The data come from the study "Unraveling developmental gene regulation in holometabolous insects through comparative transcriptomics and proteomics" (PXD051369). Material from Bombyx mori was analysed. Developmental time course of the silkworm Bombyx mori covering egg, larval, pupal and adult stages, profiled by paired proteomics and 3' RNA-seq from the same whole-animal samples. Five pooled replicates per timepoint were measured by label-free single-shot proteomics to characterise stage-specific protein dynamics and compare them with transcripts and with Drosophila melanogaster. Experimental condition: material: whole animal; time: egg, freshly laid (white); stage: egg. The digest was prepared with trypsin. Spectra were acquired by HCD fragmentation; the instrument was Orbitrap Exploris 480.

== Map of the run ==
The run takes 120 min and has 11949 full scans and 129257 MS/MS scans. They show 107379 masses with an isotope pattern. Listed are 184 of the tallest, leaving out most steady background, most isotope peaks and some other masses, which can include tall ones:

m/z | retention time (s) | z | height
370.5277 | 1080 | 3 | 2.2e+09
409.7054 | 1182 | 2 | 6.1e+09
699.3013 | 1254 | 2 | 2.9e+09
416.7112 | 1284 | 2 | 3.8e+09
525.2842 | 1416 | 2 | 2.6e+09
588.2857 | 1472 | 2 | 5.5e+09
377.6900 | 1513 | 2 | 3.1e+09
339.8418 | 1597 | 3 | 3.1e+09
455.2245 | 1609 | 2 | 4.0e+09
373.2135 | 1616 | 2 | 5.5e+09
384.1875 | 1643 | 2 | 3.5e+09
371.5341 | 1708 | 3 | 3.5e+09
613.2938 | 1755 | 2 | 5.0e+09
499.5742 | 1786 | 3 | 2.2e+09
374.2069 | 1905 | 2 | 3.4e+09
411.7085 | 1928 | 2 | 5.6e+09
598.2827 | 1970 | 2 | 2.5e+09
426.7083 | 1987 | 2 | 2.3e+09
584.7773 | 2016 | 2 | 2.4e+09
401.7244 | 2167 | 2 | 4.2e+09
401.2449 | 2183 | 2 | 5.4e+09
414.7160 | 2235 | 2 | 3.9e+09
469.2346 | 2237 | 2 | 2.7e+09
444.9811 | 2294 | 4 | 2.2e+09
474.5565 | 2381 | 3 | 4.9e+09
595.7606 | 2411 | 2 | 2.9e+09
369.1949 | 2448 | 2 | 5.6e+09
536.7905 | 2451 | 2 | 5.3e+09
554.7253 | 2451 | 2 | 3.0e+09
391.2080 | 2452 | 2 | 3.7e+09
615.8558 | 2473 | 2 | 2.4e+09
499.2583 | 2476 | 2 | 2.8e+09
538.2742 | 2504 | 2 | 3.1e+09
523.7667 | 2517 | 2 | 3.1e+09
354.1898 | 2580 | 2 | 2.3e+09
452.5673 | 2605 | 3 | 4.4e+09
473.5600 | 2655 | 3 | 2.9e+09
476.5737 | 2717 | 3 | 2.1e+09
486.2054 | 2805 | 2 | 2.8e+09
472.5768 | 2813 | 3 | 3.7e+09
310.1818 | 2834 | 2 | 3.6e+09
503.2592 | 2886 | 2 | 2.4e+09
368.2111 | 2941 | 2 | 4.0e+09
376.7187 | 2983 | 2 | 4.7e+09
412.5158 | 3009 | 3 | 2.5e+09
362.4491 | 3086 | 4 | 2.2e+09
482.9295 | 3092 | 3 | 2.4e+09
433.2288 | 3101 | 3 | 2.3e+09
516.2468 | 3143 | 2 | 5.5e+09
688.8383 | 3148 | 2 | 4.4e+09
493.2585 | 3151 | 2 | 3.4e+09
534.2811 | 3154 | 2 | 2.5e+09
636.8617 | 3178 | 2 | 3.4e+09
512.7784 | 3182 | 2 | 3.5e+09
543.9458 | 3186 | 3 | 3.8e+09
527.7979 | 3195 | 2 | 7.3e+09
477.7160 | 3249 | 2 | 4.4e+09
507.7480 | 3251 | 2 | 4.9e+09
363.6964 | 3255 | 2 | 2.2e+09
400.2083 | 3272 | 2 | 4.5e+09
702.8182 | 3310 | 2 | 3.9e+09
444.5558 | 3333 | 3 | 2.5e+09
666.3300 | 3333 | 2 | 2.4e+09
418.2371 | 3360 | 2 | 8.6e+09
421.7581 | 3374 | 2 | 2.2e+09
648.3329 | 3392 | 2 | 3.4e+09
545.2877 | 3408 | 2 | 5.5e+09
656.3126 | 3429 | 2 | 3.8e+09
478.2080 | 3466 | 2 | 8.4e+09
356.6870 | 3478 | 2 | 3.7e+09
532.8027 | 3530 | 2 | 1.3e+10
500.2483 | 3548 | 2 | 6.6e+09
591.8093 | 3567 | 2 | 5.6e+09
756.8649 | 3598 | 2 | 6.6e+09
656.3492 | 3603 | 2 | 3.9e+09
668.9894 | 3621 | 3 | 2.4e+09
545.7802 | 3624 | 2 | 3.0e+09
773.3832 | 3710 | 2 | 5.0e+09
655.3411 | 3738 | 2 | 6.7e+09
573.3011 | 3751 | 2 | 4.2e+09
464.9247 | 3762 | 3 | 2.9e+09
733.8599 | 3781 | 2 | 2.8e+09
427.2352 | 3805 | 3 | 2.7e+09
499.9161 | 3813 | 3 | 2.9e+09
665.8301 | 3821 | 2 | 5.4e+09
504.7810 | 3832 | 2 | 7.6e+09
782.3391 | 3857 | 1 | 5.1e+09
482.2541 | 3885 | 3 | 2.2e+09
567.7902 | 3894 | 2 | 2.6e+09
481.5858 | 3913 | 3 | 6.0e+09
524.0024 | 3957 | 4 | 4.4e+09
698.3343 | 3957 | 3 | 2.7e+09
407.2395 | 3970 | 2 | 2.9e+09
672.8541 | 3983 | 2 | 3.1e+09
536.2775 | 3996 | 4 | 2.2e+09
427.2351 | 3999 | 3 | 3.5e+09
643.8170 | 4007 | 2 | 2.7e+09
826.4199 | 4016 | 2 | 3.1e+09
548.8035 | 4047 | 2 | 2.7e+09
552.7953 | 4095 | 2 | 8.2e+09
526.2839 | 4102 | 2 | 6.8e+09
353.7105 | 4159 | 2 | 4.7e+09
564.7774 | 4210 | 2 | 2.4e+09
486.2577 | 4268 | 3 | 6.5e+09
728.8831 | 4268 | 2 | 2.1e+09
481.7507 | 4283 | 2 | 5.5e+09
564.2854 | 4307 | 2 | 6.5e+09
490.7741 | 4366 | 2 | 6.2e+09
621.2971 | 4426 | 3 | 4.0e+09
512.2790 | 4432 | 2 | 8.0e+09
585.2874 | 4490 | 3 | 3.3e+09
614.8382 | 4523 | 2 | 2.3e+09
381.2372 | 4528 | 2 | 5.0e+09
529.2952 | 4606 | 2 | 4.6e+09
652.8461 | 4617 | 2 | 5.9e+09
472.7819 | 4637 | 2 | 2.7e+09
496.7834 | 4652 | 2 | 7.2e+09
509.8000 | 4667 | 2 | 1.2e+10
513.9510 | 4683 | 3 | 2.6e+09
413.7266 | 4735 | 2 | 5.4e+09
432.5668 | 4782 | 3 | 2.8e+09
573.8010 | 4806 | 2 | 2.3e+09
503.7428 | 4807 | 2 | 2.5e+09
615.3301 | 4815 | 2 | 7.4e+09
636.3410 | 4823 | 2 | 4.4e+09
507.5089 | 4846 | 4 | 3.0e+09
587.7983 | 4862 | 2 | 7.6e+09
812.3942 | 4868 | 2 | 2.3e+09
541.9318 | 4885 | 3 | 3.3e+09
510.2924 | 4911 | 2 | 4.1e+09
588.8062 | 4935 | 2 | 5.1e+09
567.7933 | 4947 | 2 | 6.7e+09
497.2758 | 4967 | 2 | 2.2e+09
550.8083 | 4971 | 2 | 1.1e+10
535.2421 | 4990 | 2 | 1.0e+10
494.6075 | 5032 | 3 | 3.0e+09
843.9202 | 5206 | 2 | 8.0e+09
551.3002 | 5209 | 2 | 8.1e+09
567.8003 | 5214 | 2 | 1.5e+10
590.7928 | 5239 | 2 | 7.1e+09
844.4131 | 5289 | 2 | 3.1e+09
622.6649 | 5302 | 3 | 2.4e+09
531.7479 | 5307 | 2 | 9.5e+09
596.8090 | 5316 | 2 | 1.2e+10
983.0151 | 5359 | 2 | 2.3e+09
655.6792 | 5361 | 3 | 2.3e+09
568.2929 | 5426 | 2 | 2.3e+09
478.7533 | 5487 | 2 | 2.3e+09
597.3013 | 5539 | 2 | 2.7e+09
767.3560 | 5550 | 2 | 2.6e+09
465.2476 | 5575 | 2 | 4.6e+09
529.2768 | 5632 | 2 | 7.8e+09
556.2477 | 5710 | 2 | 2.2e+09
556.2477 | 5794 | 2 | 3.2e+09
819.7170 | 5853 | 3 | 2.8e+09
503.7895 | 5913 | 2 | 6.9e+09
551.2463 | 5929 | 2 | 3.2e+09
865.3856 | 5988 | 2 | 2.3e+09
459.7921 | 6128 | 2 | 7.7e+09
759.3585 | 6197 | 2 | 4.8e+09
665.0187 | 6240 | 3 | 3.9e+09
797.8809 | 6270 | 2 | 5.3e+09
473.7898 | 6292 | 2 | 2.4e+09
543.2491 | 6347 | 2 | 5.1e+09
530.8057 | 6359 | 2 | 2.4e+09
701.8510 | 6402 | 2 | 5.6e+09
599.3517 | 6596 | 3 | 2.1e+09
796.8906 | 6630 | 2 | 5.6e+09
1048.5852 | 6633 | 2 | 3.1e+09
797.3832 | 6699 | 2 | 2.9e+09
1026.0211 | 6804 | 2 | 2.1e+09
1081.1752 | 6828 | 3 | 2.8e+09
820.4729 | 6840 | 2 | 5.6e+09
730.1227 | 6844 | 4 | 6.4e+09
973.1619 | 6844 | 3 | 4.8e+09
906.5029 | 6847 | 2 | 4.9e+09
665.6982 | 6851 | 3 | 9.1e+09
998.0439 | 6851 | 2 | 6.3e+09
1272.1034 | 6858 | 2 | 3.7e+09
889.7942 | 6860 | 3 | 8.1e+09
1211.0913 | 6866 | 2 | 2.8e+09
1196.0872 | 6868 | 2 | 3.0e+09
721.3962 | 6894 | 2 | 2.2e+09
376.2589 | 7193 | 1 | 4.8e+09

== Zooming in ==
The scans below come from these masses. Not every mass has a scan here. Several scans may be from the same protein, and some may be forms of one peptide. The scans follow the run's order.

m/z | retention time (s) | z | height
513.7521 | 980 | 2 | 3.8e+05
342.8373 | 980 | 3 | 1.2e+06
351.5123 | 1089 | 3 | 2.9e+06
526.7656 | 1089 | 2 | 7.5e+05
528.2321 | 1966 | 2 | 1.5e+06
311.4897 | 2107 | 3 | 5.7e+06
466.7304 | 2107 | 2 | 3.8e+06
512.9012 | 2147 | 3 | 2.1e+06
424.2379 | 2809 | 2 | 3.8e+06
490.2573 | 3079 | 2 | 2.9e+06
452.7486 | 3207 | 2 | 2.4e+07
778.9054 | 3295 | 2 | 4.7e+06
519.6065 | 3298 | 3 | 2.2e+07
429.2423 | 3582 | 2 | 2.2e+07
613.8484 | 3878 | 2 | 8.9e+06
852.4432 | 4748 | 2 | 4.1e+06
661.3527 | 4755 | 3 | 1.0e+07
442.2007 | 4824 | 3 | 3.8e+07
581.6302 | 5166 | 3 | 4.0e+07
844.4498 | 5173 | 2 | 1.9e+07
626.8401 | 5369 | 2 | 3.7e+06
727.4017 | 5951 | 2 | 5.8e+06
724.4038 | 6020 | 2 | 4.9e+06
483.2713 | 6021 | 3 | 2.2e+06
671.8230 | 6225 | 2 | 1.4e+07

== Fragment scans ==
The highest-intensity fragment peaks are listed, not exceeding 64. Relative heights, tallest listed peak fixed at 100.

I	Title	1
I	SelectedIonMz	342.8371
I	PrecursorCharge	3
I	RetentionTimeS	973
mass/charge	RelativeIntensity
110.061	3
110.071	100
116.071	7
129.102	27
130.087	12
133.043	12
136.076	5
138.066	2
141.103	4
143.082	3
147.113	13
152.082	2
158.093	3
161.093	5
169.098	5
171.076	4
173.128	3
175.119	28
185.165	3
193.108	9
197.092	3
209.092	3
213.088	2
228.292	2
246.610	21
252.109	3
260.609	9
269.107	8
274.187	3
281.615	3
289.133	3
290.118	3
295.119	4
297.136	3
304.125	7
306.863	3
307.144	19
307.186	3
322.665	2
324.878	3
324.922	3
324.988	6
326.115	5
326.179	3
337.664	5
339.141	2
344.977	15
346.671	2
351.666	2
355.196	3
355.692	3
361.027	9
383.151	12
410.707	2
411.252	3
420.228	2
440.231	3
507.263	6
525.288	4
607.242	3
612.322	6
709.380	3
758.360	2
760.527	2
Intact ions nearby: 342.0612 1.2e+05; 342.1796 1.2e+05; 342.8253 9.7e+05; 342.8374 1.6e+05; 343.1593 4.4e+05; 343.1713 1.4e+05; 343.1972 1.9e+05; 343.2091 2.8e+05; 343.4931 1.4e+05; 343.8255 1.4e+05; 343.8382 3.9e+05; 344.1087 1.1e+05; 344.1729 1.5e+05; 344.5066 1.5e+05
Peak identities: {"y(1)": 175.119, "y(2)": 274.187, "y(3)": 411.252, "y(4)": 525.288, "y(5)": 612.322, "y(6)": 709.380, "y(6)^2": 355.196, "y(1)-NH3": 158.093, "y(6)-NH3^2": 346.671, "y(7)-H2O^2": 410.707, "b(2)-H2O": 171.076, "a(2)": 161.093, "int. SNH": 339.141, "imm. H": 110.071}
Leading candidate: STEPSNHVR (confidence 0.99)

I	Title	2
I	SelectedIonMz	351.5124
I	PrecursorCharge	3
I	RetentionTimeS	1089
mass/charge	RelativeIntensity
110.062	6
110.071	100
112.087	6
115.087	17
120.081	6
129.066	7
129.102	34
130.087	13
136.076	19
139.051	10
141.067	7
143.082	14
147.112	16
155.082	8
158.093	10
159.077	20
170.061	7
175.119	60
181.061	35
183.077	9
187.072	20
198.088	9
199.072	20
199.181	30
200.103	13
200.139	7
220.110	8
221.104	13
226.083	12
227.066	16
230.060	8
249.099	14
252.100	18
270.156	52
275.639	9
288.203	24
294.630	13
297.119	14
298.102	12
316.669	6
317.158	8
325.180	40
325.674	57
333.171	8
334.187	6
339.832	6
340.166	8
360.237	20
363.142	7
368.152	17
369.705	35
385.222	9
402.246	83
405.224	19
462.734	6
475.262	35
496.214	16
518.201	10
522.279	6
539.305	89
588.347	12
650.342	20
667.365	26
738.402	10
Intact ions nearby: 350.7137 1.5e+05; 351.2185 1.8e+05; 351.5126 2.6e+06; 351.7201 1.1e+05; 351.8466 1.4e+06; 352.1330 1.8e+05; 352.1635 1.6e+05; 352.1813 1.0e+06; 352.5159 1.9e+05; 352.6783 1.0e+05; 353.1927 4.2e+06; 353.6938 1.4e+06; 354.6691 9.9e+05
Peak identities: {"y(1)": 175.119, "y(2)": 288.203, "y(3)": 402.246, "y(4)": 539.305, "y(4)^2": 270.156, "y(5)": 667.365, "y(5)^2": 334.187, "y(6)": 738.402, "y(6)^2": 369.705, "y(7)^2": 405.224, "y(8)^2": 462.734, "y(1)-NH3": 158.093, "y(3)-NH3": 385.222, "y(4)-NH3": 522.279, "y(5)-NH3": 650.342, "y(5)-NH3^2": 325.674, "b(2)-H2O": 226.083, "b(2)-NH3": 227.066, "b(3)-H2O": 297.119, "b(3)-NH3": 298.102, "b(5)-H2O": 496.214, "int. AA-CO": 115.087, "int. AA": 143.082, "int. DA-CO": 159.077, "int. DA": 187.072, "int. AQ": 200.103, "imm. H": 110.071, "imm. R-NH3": 112.087}
Leading candidate: QDAAQHNLR (confidence 0.99)

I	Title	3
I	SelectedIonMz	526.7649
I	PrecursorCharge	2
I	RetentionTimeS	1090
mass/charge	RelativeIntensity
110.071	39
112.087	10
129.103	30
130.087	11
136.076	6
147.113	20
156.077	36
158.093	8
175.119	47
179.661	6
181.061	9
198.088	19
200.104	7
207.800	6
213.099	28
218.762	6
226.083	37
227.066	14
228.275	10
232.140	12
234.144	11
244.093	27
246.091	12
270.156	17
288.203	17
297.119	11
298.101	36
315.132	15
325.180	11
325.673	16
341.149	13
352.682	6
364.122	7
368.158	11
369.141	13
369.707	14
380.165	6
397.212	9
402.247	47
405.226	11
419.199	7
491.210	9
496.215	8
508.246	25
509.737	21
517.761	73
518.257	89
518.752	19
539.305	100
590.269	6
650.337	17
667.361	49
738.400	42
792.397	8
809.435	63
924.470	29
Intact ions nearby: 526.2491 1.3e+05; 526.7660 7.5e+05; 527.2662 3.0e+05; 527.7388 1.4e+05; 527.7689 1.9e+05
Same neutral mass as scan 2, in a different charge state and at about the same time. The peaks in common include scan 2's y(2), y(3), y(4), y(4)^2, y(5), y(6), y(6)^2 and y(7)^2.
Peak identities: {"y(1)": 175.119, "y(2)": 288.203, "y(3)": 402.247, "y(4)": 539.305, "y(4)^2": 270.156, "y(5)": 667.361, "y(6)": 738.400, "y(6)^2": 369.707, "y(7)": 809.435, "y(7)^2": 405.226, "y(8)": 924.470, "b(2)": 244.093, "b(3)": 315.132, "y(1)-NH3": 158.093, "y(5)-NH3": 650.337, "y(5)-NH3^2": 325.673, "y(7)-NH3": 792.397, "b(2)-H2O": 226.083, "b(2)-NH3": 227.066, "b(3)-H2O": 297.119, "b(3)-NH3": 298.101, "b(4)-H2O": 368.158, "b(4)-NH3": 369.141, "b(5)-H2O": 496.215, "p-H2O^2": 517.761, "p-NH3^2": 518.257, "int. AQ": 200.104, "imm. H": 110.071, "imm. R-NH3": 112.087}
Leading candidate: QDAAQHNLR (confidence 0.99)

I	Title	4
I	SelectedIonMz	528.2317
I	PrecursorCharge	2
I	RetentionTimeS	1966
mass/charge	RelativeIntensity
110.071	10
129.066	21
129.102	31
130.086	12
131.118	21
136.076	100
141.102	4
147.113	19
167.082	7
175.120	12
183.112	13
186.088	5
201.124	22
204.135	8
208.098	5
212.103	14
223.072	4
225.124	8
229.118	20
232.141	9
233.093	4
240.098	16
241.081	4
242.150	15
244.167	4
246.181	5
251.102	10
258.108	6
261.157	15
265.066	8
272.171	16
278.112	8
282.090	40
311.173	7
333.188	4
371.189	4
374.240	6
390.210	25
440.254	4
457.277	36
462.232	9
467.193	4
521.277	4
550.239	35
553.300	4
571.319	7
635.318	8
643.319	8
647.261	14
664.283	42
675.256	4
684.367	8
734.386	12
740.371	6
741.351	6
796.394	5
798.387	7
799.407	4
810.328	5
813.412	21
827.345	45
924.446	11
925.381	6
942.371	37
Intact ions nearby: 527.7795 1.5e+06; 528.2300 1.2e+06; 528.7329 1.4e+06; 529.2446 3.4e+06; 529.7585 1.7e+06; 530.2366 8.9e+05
Peak identities: {"y(1)": 175.120, "y(2)": 232.141, "y(3)": 333.188, "y(4)": 390.210, "y(5)": 550.239, "y(6)": 664.283, "y(7)": 827.345, "y(8)": 942.371, "b(2)": 229.118, "y(6)-NH3": 647.261, "y(7)-NH3": 810.328, "a(2)": 201.124, "int. YN": 278.112, "imm. Y": 136.076}
Leading candidate: LDYNC(cam)GTGR (confidence 0.99)

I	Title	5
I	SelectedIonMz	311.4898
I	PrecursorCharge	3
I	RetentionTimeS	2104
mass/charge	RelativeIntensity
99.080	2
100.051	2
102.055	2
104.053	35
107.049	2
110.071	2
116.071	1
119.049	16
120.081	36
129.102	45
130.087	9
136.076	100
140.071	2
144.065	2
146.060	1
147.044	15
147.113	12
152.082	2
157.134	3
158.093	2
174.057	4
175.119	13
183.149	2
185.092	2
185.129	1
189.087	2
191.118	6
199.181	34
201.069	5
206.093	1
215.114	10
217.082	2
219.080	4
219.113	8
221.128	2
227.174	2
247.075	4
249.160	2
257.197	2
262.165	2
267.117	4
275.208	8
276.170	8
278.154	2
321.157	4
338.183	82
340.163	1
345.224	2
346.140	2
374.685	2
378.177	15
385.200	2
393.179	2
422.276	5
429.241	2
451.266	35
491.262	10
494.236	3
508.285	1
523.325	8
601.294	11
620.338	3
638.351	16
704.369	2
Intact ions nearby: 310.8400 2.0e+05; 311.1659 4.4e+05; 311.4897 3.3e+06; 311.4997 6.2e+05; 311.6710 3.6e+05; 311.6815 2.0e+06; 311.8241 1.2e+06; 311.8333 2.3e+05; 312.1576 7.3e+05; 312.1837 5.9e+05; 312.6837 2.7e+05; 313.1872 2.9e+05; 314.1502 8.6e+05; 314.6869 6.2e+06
Peak identities: {"y(1)": 147.113, "y(2)": 275.208, "y(3)": 422.276, "y(4)": 523.325, "y(4)^2": 262.165, "y(5)": 638.351, "y(6)^2": 385.200, "y(1)-H2O": 129.102, "y(1)-NH3": 130.087, "y(2)-H2O": 257.197, "y(5)-H2O": 620.338, "a(2)": 267.117, "imm. M": 104.053, "imm. F": 120.081, "imm. Y": 136.076}
Leading candidate: YMDTFKK (confidence 0.99)

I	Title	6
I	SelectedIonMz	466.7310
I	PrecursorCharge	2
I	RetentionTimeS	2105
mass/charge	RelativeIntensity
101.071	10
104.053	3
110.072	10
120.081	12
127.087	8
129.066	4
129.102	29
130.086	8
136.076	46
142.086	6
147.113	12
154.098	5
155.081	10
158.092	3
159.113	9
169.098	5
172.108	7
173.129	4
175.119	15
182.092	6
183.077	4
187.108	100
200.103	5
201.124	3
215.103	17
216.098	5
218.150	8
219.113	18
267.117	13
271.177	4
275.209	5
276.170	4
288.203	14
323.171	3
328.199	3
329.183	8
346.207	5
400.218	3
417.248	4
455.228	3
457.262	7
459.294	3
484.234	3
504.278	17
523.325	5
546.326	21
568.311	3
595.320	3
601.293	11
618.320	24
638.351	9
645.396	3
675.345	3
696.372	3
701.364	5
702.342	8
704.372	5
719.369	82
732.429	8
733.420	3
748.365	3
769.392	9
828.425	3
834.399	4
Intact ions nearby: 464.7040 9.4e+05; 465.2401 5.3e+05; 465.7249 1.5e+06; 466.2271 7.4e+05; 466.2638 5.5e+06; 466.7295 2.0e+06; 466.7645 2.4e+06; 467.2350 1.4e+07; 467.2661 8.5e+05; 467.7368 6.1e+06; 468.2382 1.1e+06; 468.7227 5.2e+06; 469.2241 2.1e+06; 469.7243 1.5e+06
Same neutral mass as scan 5, in a different charge state and at about the same time. Shared peaks include that scan's y(1), y(2), y(4) and y(5).
Peak identities: {"y(1)": 147.113, "y(2)": 275.209, "y(4)": 523.325, "y(5)": 638.351, "y(6)": 769.392, "y(1)-H2O": 129.102, "y(1)-NH3": 130.086, "a(2)": 267.117, "imm. M": 104.053, "imm. F": 120.081, "imm. Y": 136.076}
Leading candidate: YMDTFKK (confidence 0.98)
Probable second peptide in the scan: QASVSIQAK [z=2] - b(2) 200.103, y(2) 218.150, y(3) 346.207, y(4) 459.294, y(5) 546.326, y(6) 645.396, y(7) 732.429

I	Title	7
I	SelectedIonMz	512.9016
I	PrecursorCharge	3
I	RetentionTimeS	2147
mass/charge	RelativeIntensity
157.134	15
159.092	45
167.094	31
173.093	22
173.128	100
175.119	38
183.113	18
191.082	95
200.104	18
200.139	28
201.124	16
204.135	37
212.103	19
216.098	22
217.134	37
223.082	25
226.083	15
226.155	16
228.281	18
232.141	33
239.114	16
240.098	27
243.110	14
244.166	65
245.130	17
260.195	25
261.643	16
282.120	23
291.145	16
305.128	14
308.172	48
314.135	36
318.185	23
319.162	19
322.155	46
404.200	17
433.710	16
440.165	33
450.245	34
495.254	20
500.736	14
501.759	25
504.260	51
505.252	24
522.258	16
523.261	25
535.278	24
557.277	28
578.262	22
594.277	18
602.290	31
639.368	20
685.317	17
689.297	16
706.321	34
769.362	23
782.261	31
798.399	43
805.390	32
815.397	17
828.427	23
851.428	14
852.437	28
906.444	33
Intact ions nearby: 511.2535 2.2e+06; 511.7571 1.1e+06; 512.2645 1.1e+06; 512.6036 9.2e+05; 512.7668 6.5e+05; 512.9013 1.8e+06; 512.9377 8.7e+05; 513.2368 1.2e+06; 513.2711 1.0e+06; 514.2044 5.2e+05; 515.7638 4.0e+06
Peak identities: {"y(2)": 244.166, "y(3)": 404.200, "y(5)": 578.262, "y(6)": 706.321, "y(7)": 805.390, "y(8)": 906.444, "y(9)^2": 522.258, "y(11)^2": 594.277, "y(2)-H2O": 226.155, "y(6)-NH3": 689.297, "a(2)": 322.155, "imm. W": 159.092}
Leading candidate: YWSGHTVQSSC(cam)PK (confidence 0.99)

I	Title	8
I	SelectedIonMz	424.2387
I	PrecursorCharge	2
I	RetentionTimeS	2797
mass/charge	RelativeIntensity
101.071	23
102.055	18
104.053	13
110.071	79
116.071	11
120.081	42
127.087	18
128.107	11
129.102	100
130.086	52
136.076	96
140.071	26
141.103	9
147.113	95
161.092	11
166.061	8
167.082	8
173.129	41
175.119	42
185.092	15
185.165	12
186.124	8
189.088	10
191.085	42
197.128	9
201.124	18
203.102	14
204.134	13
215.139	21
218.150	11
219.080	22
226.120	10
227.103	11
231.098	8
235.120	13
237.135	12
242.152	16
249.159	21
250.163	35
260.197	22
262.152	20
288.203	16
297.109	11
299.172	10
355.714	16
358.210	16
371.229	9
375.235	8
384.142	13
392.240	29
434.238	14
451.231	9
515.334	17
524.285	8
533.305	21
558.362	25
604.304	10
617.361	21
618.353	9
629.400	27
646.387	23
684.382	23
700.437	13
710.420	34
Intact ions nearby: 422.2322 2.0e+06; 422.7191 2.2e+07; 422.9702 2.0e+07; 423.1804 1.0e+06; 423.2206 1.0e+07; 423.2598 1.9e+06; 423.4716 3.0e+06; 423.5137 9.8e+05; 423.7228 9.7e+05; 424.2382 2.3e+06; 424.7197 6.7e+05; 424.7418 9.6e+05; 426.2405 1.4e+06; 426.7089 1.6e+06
Peak identities: {"y(1)": 147.113, "y(2)": 260.197, "y(5)": 558.362, "y(6)": 629.400, "y(7)": 700.437, "b(2)": 219.080, "y(1)-H2O": 129.102, "y(1)-NH3": 130.086, "y(3)-NH3": 371.229, "b(3)-CH4SO": 226.120, "b(6)-CH4SO": 524.285, "a(2)": 191.085, "p-CH4SO^2": 392.240, "int. AGL": 242.152, "int. GLQ": 299.172, "imm. Q": 101.071, "imm. M": 104.053}
Leading candidate: M(ox)AAGLQLK (confidence 0.99)

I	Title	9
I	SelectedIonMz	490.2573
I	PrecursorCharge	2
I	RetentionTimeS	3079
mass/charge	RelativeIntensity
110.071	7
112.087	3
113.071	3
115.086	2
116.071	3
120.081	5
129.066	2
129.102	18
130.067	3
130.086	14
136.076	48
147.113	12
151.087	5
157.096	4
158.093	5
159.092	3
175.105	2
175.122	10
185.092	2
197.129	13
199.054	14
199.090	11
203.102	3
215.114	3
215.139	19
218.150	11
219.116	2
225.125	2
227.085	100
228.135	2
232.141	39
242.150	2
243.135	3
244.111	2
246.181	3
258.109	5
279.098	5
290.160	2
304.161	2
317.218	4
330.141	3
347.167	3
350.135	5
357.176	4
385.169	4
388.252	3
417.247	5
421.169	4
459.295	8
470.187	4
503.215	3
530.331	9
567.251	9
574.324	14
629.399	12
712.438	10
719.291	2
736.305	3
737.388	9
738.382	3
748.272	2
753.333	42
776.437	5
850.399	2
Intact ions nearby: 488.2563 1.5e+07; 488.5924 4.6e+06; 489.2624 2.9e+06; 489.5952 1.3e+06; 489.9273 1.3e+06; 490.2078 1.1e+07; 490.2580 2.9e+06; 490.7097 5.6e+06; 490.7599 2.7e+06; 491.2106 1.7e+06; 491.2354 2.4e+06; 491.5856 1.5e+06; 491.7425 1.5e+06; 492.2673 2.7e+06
Peak identities: {"y(1)": 147.113, "y(2)": 218.150, "y(3)": 317.218, "y(4)": 388.252, "y(5)": 459.295, "y(6)": 574.324, "y(7)": 737.388, "b(2)": 243.135, "y(1)-H2O": 129.102, "y(1)-NH3": 130.086, "b(2)-H2O": 225.125, "b(4)-H2O": 503.215, "a(2)": 215.139, "int. AAV": 242.150, "int. DAA": 258.109, "int. YDA": 350.135, "int. DAAV": 357.176, "imm. Y": 136.076}
Leading candidate: ELYDAAVAK (confidence 0.99)

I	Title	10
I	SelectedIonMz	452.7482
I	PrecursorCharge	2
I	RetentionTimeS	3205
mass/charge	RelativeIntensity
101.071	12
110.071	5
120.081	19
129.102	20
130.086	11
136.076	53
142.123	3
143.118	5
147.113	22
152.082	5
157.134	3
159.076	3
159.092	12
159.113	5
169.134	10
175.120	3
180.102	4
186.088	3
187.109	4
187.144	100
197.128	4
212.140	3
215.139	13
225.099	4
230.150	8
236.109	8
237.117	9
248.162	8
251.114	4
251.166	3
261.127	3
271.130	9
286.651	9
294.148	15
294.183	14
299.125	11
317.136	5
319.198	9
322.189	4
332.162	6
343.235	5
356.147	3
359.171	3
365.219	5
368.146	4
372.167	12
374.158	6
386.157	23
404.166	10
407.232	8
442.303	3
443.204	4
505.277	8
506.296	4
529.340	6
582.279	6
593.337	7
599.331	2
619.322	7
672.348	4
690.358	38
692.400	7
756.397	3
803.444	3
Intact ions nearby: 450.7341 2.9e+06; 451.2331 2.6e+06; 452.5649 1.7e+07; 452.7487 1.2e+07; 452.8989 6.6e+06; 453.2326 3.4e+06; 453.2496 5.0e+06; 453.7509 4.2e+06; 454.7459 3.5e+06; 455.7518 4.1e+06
Peak identities: {"y(1)": 147.113, "y(2)": 248.162, "y(3)": 319.198, "y(4)": 505.277, "y(5)": 619.322, "y(6)": 690.358, "y(7)": 803.444, "b(2)": 215.139, "y(1)-H2O": 129.102, "y(1)-NH3": 130.086, "y(2)-H2O": 230.150, "y(6)-H2O": 672.348, "b(2)-H2O": 197.128, "a(2)": 187.144, "int. WAT": 359.171, "int. ANW": 372.167, "int. ANWA": 443.204, "imm. W": 159.092}
Leading candidate: TLANWATK (confidence 0.99)

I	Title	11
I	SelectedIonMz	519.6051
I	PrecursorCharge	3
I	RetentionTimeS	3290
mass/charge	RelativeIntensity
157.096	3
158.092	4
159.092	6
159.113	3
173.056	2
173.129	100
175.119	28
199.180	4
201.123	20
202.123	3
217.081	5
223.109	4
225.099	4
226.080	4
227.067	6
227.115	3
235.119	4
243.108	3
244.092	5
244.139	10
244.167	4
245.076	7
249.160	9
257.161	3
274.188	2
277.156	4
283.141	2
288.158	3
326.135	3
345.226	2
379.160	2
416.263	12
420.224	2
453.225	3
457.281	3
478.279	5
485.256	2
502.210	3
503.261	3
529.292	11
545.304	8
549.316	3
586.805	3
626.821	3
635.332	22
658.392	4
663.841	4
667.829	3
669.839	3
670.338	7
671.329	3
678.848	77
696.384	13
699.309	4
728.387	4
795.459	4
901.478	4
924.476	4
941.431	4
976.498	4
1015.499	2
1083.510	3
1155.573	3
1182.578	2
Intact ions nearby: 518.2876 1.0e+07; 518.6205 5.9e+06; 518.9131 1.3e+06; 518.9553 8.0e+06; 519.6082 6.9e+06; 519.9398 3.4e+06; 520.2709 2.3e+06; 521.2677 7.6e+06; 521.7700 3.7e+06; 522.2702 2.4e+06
Peak identities: {"y(1)": 175.119, "y(2)": 274.188, "y(3)": 345.226, "y(4)": 416.263, "y(5)": 545.304, "y(6)": 658.392, "y(8)": 901.478, "y(9)^2": 529.292, "y(10)^2": 586.805, "y(11)^2": 635.332, "y(12)^2": 678.848, "y(13)^2": 728.387, "b(2)": 201.123, "b(3)": 288.158, "y(1)-NH3": 158.092, "y(2)-NH3": 257.161, "y(10)-NH3": 1155.573, "y(11)-NH3^2": 626.821, "y(12)-H2O^2": 669.839, "y(12)-NH3^2": 670.338, "a(2)": 173.129, "int. NE": 244.092}
Leading candidate: TVSPDRNELEAAVR (confidence 0.99)

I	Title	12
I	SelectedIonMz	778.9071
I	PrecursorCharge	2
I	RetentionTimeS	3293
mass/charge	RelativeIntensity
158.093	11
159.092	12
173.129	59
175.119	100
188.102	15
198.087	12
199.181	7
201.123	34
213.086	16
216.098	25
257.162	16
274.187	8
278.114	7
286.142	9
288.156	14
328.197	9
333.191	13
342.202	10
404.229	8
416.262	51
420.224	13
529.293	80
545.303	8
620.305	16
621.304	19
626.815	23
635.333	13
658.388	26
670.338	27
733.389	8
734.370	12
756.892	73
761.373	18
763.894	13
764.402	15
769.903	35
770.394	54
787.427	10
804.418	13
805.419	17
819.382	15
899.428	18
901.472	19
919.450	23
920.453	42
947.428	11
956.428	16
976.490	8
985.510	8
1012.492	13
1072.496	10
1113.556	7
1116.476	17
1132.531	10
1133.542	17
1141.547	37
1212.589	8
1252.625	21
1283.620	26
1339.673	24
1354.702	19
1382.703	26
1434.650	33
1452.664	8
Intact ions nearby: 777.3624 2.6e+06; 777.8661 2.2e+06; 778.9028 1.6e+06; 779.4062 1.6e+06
Same neutral mass as scan 11, in a different charge state and at about the same time. The peaks in common include that scan's y(1), y(2), y(4), y(5), y(6), y(8), y(9)^2 and y(11)^2.
Peak identities: {"y(1)": 175.119, "y(2)": 274.187, "y(4)": 416.262, "y(5)": 545.303, "y(6)": 658.388, "y(7)": 787.427, "y(8)": 901.472, "y(9)^2": 529.293, "y(11)^2": 635.333, "b(2)": 201.123, "b(3)": 288.156, "b(8)": 899.428, "b(9)": 1012.492, "b(10)": 1141.547, "b(11)": 1212.589, "b(12)": 1283.620, "b(13)": 1382.703, "y(1)-NH3": 158.093, "y(2)-NH3": 257.162, "y(3)-NH3": 328.197, "y(11)-NH3": 1252.625, "y(11)-NH3^2": 626.815, "y(12)-NH3": 1339.673, "y(12)-NH3^2": 670.338, "a(2)": 173.129, "a(10)": 1113.556, "a(13)": 1354.702, "p-H2O^2": 769.903, "int. PD": 213.086}
Leading candidate: TVSPDRNELEAAVR (confidence 0.99)

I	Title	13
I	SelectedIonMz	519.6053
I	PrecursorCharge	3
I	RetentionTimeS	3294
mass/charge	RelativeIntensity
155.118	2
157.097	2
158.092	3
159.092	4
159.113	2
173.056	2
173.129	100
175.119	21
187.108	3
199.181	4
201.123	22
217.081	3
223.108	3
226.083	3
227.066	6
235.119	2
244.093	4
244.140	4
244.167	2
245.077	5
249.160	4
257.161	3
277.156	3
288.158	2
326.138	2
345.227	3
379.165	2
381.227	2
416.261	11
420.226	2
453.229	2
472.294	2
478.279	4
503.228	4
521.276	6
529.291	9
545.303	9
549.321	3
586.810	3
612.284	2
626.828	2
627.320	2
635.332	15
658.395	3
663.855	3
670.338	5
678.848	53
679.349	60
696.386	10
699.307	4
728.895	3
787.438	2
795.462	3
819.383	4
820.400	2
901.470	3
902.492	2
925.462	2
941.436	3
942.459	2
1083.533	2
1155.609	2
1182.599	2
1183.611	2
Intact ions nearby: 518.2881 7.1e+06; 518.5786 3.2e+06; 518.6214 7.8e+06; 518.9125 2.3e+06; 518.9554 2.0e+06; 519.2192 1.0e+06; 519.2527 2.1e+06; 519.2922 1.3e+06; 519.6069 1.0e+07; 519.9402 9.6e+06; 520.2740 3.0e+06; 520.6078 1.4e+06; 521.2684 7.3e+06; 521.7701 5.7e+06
Same precursor as scan 11 and at about the same time. Shared peaks include that scan's y(4), y(5), y(6), y(8), y(9)^2, y(10)^2, y(11)^2 and y(12)^2.
Peak identities: {"y(1)": 175.119, "y(3)": 345.227, "y(4)": 416.261, "y(5)": 545.303, "y(6)": 658.395, "y(7)": 787.438, "y(8)": 901.470, "y(9)^2": 529.291, "y(10)^2": 586.810, "y(11)^2": 635.332, "y(12)^2": 678.848, "b(2)": 201.123, "b(3)": 288.158, "y(1)-NH3": 158.092, "y(2)-NH3": 257.161, "y(11)-NH3^2": 626.828, "y(12)-NH3^2": 670.338, "a(2)": 173.129, "int. VS-CO": 159.113, "int. VS": 187.108, "int. NE-H2O": 226.083, "int. NE": 244.093, "y(12)^2 M+1": 679.349}
Leading candidate: TVSPDRNELEAAVR (confidence 0.99)

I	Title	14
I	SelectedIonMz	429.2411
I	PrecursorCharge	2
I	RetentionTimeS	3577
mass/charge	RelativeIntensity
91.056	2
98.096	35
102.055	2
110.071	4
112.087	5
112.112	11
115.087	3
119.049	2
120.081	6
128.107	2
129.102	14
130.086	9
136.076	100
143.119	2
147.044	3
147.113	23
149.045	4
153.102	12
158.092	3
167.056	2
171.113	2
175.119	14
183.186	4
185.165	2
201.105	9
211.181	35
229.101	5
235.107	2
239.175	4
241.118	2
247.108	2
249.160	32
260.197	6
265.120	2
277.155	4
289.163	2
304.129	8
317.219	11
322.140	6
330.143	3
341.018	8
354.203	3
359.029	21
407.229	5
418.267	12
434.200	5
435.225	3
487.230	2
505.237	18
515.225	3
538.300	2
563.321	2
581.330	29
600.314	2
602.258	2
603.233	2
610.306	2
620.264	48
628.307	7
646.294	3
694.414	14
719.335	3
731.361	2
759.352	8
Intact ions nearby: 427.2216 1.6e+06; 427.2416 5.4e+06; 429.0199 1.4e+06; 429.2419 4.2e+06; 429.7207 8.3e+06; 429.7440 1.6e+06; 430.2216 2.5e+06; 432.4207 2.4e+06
Peak identities: {"y(1)": 147.113, "y(2)": 260.197, "y(3)": 317.219, "y(4)": 418.267, "y(5)": 581.330, "y(6)": 694.414, "b(2)": 277.155, "y(1)-H2O": 129.102, "y(1)-NH3": 130.086, "y(5)-H2O": 563.321, "a(2)": 249.160, "int. GL-CO": 143.119, "int. GL": 171.113, "int. YT-H2O": 247.108, "int. YT": 265.120, "int. YTG-H2O": 304.129, "int. YTG": 322.140, "int. LYTG": 435.225, "imm. Y": 136.076}
Leading candidate: YLYTGLK (confidence 0.99)

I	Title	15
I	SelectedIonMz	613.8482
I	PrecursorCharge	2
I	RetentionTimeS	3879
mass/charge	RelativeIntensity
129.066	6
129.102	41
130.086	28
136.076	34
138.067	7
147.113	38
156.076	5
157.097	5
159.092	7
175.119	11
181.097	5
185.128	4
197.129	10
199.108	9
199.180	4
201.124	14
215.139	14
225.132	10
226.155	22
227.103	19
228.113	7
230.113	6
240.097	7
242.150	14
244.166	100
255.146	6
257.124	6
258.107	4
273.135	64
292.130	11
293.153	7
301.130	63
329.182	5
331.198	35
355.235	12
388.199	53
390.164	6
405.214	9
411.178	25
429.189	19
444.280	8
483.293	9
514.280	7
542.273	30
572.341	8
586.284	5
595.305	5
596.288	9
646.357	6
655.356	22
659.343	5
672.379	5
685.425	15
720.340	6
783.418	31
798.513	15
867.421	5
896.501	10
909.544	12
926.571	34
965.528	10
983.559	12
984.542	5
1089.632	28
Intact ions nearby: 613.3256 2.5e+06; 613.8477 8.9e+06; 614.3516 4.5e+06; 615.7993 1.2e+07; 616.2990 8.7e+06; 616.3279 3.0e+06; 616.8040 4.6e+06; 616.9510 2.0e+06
Peak identities: {"y(1)": 147.113, "y(2)": 244.166, "y(3)": 331.198, "y(4)": 444.280, "y(5)": 572.341, "y(6)": 685.425, "y(7)": 798.513, "y(8)": 926.571, "y(9)": 1089.632, "b(2)": 301.130, "b(3)": 429.189, "b(4)": 542.273, "b(5)": 655.356, "b(6)": 783.418, "b(7)": 896.501, "y(1)-H2O": 129.102, "y(1)-NH3": 130.086, "y(2)-H2O": 226.155, "y(8)-NH3": 909.544, "b(3)-H2O": 411.178, "b(8)-H2O": 965.528, "a(2)": 273.135, "a(4)": 514.280, "int. IS": 201.124, "int. QI": 242.150, "int. YQ": 292.130, "int. QIS": 329.182, "int. QIL": 355.235, "int. YQI": 405.214, "int. QILQ": 483.293, "imm. Y": 136.076}
Leading candidate: HYQILQISPK (confidence 0.99)

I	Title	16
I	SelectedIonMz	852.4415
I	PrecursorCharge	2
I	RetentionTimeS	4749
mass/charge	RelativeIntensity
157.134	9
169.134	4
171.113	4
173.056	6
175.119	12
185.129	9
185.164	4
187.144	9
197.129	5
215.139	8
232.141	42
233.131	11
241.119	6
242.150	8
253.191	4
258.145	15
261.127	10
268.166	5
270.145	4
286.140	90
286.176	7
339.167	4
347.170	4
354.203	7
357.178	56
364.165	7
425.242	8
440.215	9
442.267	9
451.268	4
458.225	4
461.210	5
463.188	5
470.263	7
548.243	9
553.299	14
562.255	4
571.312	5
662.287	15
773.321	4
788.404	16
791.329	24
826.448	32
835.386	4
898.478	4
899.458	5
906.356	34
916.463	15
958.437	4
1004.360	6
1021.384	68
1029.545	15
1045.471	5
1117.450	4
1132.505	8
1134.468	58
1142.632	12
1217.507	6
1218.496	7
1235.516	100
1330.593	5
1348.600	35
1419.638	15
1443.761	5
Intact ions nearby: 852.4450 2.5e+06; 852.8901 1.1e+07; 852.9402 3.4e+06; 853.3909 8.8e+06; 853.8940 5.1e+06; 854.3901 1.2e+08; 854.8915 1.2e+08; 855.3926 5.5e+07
Peak identities: {"y(1)": 175.119, "y(8)": 788.404, "y(10)": 1029.545, "y(11)": 1142.632, "y(14)": 1443.761, "b(2)": 261.127, "b(4)": 463.188, "b(5)": 562.255, "b(2)-CH4SO": 197.129, "b(8)-H2O": 898.478, "b(8)-NH3": 899.458, "a(2)": 233.131}
Leading candidate: M(ox)LSDVLLQGGNSQVAR (confidence 0.90)
Probable second peptide in the scan: DGLALTLDDENSNDGR [z=2] - b(2) 173.056, y(2) 232.141, b(3) 286.140, y(3) 347.170, b(4) 357.178, y(4) 461.210, b(5) 470.263, y(5) 548.243, b(6) 571.312, y(6) 662.287, y(7) 791.329, y(8) 906.356, y(9) 1021.384, y(10) 1134.468, y(11) 1235.516, y(12) 1348.600, y(13) 1419.638

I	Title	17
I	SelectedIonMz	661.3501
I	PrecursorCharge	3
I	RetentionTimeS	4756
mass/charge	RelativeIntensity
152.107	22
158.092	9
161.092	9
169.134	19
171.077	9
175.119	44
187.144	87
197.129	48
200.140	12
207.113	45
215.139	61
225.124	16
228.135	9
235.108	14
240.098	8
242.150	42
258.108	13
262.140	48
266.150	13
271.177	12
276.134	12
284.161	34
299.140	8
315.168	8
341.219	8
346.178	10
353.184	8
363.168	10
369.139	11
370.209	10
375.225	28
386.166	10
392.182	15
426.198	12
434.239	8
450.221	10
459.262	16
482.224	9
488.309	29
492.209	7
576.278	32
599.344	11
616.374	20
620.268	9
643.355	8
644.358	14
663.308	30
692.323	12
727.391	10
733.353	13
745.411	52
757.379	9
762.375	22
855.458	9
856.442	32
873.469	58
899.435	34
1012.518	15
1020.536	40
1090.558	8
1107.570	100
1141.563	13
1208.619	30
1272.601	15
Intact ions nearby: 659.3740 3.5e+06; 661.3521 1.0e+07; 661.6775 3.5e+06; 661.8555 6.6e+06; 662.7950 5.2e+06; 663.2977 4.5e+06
Peak identities: {"y(1)": 175.119, "y(5)": 576.278, "y(6)": 663.308, "y(7)": 762.375, "y(8)": 899.435, "y(8)^2": 450.221, "y(9)": 1012.518, "y(10)": 1141.563, "y(11)": 1272.601, "y(13)^2": 757.379, "b(2)": 242.150, "b(3)": 370.209, "y(1)-NH3": 158.092, "y(12)-NH3^2": 692.323, "b(2)-NH3": 225.124, "b(3)-NH3": 353.184, "int. QVL": 341.219}
Leading candidate: LQQVLQMEIHVSSQADR (confidence 0.90)

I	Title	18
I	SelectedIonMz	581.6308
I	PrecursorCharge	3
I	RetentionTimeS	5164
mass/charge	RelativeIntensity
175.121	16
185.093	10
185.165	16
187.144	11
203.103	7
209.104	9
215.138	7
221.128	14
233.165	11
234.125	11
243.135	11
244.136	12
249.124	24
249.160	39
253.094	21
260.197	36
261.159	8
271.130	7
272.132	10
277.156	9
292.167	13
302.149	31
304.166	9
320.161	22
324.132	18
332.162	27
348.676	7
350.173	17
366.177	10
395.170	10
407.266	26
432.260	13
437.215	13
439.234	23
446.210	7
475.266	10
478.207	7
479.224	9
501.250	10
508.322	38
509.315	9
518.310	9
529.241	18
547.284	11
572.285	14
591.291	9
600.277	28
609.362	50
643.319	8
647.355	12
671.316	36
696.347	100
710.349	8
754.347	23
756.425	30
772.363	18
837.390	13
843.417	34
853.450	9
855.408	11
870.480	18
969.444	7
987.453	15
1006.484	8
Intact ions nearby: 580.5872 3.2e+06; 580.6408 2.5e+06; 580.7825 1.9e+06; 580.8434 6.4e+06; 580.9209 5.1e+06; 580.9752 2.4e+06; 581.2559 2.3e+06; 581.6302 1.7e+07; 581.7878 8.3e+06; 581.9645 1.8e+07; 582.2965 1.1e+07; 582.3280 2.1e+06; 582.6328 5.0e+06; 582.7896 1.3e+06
Peak identities: {"y(2)": 260.197, "y(3)": 407.266, "y(5)": 609.362, "y(6)": 756.425, "y(7)": 870.480, "b(2)": 277.156, "b(4)": 529.241, "b(5)": 600.277, "b(6)": 671.316, "b(7)": 772.363, "b(8)^2": 437.215, "b(9)": 987.453, "y(7)-NH3": 853.450, "b(7)-H2O": 754.347, "b(8)-H2O": 855.408, "b(9)-H2O": 969.444, "a(2)": 249.160, "a(4)": 501.250, "a(5)": 572.285, "a(6)": 643.319, "int. DHA": 324.132, "int. FTT-H2O": 332.162, "int. FTT": 350.173, "int. LDH": 366.177, "int. DHAA": 395.170}
Leading candidate: YLDHAATTNFTTFIK (confidence 0.99)

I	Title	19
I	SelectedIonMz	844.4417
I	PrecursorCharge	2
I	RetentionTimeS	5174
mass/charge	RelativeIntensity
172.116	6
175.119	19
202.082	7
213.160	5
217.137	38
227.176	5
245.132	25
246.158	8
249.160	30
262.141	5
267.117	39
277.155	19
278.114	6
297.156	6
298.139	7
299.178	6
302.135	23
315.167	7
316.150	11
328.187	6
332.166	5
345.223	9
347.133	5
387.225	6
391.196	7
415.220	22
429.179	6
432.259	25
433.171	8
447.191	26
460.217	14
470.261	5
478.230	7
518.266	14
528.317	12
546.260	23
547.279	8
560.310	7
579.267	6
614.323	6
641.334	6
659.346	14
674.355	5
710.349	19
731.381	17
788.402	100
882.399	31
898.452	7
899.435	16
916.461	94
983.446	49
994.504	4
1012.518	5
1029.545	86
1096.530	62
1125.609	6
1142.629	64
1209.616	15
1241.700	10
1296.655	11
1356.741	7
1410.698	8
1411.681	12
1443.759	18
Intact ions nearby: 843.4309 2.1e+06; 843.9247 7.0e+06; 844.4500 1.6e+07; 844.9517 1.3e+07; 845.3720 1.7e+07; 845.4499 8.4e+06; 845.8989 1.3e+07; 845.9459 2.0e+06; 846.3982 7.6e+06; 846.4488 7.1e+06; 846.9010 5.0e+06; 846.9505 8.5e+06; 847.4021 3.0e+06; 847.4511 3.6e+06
Compared with scan 16, this peptide measures about 16.00 Da lighter. Shared peaks include that scan's y(1), y(8), y(10), y(11) and y(14). Shifted by that mass: that scan's b(2) to 245.132, b(4) to 447.191, b(5) to 546.260.
Peak identities: {"y(1)": 175.119, "y(2)": 246.158, "y(3)": 345.223, "y(6)": 674.355, "y(7)": 731.381, "y(8)": 788.402, "y(9)": 916.461, "y(10)": 1029.545, "y(11)": 1142.629, "y(12)": 1241.700, "y(14)": 1443.759, "b(2)": 245.132, "b(3)": 332.166, "b(4)": 447.191, "b(5)": 546.260, "b(6)": 659.346, "y(9)-H2O": 898.452, "y(9)-NH3": 899.435, "y(10)-NH3": 1012.518, "y(11)-NH3": 1125.609, "b(4)-H2O": 429.179, "b(6)-H2O": 641.334, "a(2)": 217.137, "a(5)": 518.266, "int. NS": 202.082, "int. VL": 213.160, "int. LL": 227.176, "int. SQV-H2O": 297.156, "int. LSD-H2O": 298.139, "int. SDV": 302.135, "int. SQV": 315.167, "int. LSD": 316.150, "int. DVL": 328.187, "int. LSDV": 415.220}
Leading candidate: MLSDVLLQGGNSQVAR (confidence 0.99)
Probable second peptide in the scan: LYNSILTGDYDSAVR [z=2] - b(2) 277.155, b(3) 391.196, y(4) 432.259, b(4) 478.230, y(6) 710.349, y(8) 882.399, y(9) 983.446, y(10) 1096.530, y(11) 1209.616

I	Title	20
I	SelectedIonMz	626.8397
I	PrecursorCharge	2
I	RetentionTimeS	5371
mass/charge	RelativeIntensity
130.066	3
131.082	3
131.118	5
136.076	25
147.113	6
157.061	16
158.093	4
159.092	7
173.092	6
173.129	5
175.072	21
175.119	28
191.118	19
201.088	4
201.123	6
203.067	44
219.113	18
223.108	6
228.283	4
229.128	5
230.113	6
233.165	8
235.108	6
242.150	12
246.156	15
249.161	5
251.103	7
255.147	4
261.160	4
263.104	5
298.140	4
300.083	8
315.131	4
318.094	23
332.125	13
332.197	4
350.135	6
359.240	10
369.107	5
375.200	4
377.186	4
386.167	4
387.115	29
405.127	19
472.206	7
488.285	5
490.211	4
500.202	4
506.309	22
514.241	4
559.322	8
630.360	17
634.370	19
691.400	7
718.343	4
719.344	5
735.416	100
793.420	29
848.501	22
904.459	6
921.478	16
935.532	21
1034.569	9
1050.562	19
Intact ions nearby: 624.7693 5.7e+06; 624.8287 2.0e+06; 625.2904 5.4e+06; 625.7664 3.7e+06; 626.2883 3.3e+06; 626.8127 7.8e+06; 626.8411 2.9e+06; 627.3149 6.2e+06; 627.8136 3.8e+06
Peak identities: {"y(1)": 175.119, "y(3)": 375.200, "y(4)": 488.285, "y(5)": 559.322, "y(6)": 630.360, "y(7)": 793.420, "y(8)": 921.478, "y(9)": 1034.569, "b(2)": 219.113, "b(3)": 332.197, "y(1)-NH3": 158.093, "y(8)-NH3": 904.459, "a(2)": 191.118, "imm. Y": 136.076}
Leading candidate: AFLQYAALAER (confidence 0.98)

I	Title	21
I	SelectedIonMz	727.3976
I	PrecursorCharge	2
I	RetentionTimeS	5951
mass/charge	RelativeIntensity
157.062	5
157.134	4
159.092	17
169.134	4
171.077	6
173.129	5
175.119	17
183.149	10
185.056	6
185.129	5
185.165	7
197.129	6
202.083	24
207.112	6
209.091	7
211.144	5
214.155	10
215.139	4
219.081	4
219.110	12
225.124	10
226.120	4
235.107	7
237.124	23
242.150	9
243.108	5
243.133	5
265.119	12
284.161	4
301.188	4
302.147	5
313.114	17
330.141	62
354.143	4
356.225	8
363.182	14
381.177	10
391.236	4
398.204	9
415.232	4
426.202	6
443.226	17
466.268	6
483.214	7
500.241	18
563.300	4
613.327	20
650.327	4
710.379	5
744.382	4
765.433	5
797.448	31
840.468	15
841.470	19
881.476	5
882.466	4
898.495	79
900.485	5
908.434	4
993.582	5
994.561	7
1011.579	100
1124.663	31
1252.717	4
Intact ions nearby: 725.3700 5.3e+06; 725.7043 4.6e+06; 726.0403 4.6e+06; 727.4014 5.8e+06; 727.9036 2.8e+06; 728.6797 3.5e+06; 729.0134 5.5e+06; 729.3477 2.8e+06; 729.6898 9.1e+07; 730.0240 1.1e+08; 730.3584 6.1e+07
Peak identities: {"y(1)": 175.119, "y(3)": 363.182, "y(4)": 500.241, "y(5)": 613.327, "y(7)": 797.448, "y(8)": 898.495, "y(9)": 1011.579, "y(10)": 1124.663, "y(11)": 1252.717, "b(2)": 202.083, "b(3)": 330.141, "b(4)": 443.226, "y(4)-NH3": 483.214, "y(8)-NH3": 881.476, "y(9)-NH3": 994.561, "b(2)-NH3": 185.056, "b(3)-NH3": 313.114, "b(4)-NH3": 426.202, "b(7)-H2O": 710.379, "a(3)": 302.147, "a(4)": 415.232, "int. AI-CO": 157.134, "int. AI": 185.129, "int. LT-H2O": 197.129, "int. QI-CO": 214.155, "int. LT": 215.139, "int. QI": 242.150, "int. NQ": 243.108}
Leading candidate: SNQILTAIIHGMR (confidence 0.90)

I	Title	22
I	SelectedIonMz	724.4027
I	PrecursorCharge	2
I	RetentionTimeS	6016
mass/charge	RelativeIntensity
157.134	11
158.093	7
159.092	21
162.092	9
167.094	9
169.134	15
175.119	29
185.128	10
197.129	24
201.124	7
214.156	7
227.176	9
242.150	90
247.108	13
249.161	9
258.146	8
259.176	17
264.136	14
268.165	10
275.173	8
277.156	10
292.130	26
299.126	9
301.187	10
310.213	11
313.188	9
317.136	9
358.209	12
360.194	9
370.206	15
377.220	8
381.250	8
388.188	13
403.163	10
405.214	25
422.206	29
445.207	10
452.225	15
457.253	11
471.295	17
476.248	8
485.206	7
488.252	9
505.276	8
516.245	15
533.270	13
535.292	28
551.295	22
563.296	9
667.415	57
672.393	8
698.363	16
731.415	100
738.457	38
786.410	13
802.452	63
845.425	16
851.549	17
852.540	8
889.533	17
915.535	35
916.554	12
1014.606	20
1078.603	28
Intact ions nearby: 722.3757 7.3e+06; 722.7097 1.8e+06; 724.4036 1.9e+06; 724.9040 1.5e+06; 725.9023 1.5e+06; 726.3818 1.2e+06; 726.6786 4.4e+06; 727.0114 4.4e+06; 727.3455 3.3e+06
Peak identities: {"y(2)": 275.173, "y(3)": 422.206, "y(4)": 535.292, "y(6)": 731.415, "y(7)": 802.452, "y(8)": 915.535, "y(9)": 1078.603, "b(3)": 242.150, "b(4)": 370.206, "b(5)": 533.270, "y(2)-NH3": 258.146, "y(3)-CH4SO": 358.209, "y(4)-CH4SO": 471.295, "y(6)-CH4SO": 667.415, "y(7)-CH4SO": 738.457, "y(9)-CH4SO": 1014.606, "b(5)-NH3": 516.245, "a(3)": 214.156, "a(5)": 505.276, "int. APV": 268.165, "int. PVL": 310.213, "int. ALQ": 313.188, "int. VLM(ox)": 360.194, "int. LAPV": 381.250, "int. LQY": 405.214, "int. PVLM(ox)": 457.253, "int. ALQY": 476.248, "int. VLM(ox)Q": 488.252}
Leading candidate: GALQYLAPVLM(ox)QK (confidence 0.99)

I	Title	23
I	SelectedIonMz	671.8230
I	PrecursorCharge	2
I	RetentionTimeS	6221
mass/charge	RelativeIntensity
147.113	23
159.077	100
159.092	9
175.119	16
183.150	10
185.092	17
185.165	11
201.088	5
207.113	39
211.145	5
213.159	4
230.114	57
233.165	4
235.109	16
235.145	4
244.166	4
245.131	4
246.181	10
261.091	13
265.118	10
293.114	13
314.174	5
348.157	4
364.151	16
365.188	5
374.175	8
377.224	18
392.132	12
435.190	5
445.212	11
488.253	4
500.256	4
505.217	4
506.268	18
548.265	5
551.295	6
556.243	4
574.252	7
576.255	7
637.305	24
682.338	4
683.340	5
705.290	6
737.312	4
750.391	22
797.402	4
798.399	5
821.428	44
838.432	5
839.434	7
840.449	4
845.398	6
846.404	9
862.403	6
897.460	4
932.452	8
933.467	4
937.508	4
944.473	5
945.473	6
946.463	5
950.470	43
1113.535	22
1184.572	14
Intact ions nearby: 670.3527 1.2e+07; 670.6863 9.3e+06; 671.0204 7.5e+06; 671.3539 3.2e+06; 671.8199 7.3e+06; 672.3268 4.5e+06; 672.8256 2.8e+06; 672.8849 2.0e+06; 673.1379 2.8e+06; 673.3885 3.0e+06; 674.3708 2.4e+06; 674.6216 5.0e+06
Peak identities: {"y(1)": 147.113, "y(2)": 246.181, "y(3)": 377.224, "y(4)": 506.268, "y(5)": 637.305, "y(6)": 750.391, "y(7)": 821.428, "y(8)": 950.470, "y(9)": 1113.535, "y(10)": 1184.572, "b(2)": 159.077, "b(3)": 230.114, "y(4)-H2O": 488.253, "y(8)-H2O": 932.452, "y(9)-H2O^2": 548.265, "int. EA": 201.088, "int. AY-CO": 207.113, "int. AY": 235.109, "int. LM": 245.131, "int. ME": 261.091, "int. YE-CO": 265.118, "int. YE": 293.114, "int. EAL": 314.174, "int. AYE": 364.151, "int. LME": 374.175, "int. MEM": 392.132, "int. AAYE": 435.190, "int. EALM": 445.212, "int. LMEM": 505.217}
Leading candidate: SAAYEALMEMVK (confidence 0.99)
Probable second peptide in the scan: IVSM(ox)HALSPIVYMNYVR [z=3] - y(1) 175.119, b(2) 213.159, y(4) 551.295, y(5) 682.338, y(6) 845.398, y(7) 944.473

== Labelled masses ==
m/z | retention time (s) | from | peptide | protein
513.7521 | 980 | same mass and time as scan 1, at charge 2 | STEPSNHVR | Importin N-terminal domain-containing protein (A0A8R2R6G2)
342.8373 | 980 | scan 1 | STEPSNHVR | Importin N-terminal domain-containing protein (A0A8R2R6G2)
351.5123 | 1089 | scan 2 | QDAAQHNLR | Importin N-terminal domain-containing protein (A0A8R2R6G2)
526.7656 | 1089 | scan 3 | QDAAQHNLR | Importin N-terminal domain-containing protein (A0A8R2R6G2)
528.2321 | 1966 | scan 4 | LDYNC(cam)GTGR | SPC25
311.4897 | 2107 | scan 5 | YMDTFKK | Importin N-terminal domain-containing protein (A0A8R2R6G2)
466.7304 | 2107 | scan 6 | YMDTFKK | Importin N-terminal domain-containing protein (A0A8R2R6G2)
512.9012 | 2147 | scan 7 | YWSGHTVQSSC(cam)PK | Protein sel-1 homolog 1 (A0A8R2R461)
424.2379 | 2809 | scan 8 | M(ox)AAGLQLK | Importin N-terminal domain-containing protein (A0A8R2R6G2)
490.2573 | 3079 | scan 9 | ELYDAAVAK | Protein sel-1 homolog 1 (A0A8R2R461)
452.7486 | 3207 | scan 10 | TLANWATK | Importin N-terminal domain-containing protein (A0A8R2R6G2)
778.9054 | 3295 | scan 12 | TVSPDRNELEAAVR | Importin N-terminal domain-containing protein (A0A8R2R6G2)
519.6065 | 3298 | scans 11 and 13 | TVSPDRNELEAAVR | Importin N-terminal domain-containing protein (A0A8R2R6G2)
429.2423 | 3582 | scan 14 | YLYTGLK | Importin N-terminal domain-containing protein (A0A8R2R6G2)
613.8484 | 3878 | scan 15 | HYQILQISPK | SPC25
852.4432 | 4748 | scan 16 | M(ox)LSDVLLQGGNSQVAR | Importin N-terminal domain-containing protein (A0A8R2R6G2)
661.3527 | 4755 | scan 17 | LQQVLQMEIHVSSQADR | Importin N-terminal domain-containing protein (A0A8R2R6G2)
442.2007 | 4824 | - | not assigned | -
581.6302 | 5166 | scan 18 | YLDHAATTNFTTFIK | Importin N-terminal domain-containing protein (A0A8R2R6G2)
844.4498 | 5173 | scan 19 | MLSDVLLQGGNSQVAR | Importin N-terminal domain-containing protein (A0A8R2R6G2)
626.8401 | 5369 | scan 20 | AFLQYAALAER | Protein sel-1 homolog 1 (A0A8R2R461)
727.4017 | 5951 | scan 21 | SNQILTAIIHGMR | Importin N-terminal domain-containing protein (A0A8R2R6G2)
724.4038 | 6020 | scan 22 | GALQYLAPVLM(ox)QK | Importin N-terminal domain-containing protein (A0A8R2R6G2)
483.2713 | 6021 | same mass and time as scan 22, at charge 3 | GALQYLAPVLM(ox)QK | Importin N-terminal domain-containing protein (A0A8R2R6G2)
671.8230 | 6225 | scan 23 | SAAYEALMEMVK | Importin N-terminal domain-containing protein (A0A8R2R6G2)

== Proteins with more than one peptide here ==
- Scans 1, 2, 3, 5, 6, 8, 10, 11, 12, 13, 14, 16, 17, 18, 19, 21, 22 and 23: 13 peptides of Importin N-terminal domain-containing protein (A0A8R2R6G2). These scans cover residues 16-68, 176-197, 323-335, 522-542, 563-579, 652-665 and 865-872 of its 886 residues.
- Scans 4 and 15: 2 peptides of Kinetochore protein SPC25 (SPC25, H9JCI6). These scans cover residues 49-57 and 166-175 of its 211 residues.
- Scans 7, 9 and 20: 3 peptides of Protein sel-1 homolog 1 (A0A8R2R461). These scans cover residues 157-165, 271-283 and 541-551 of its 1060 residues.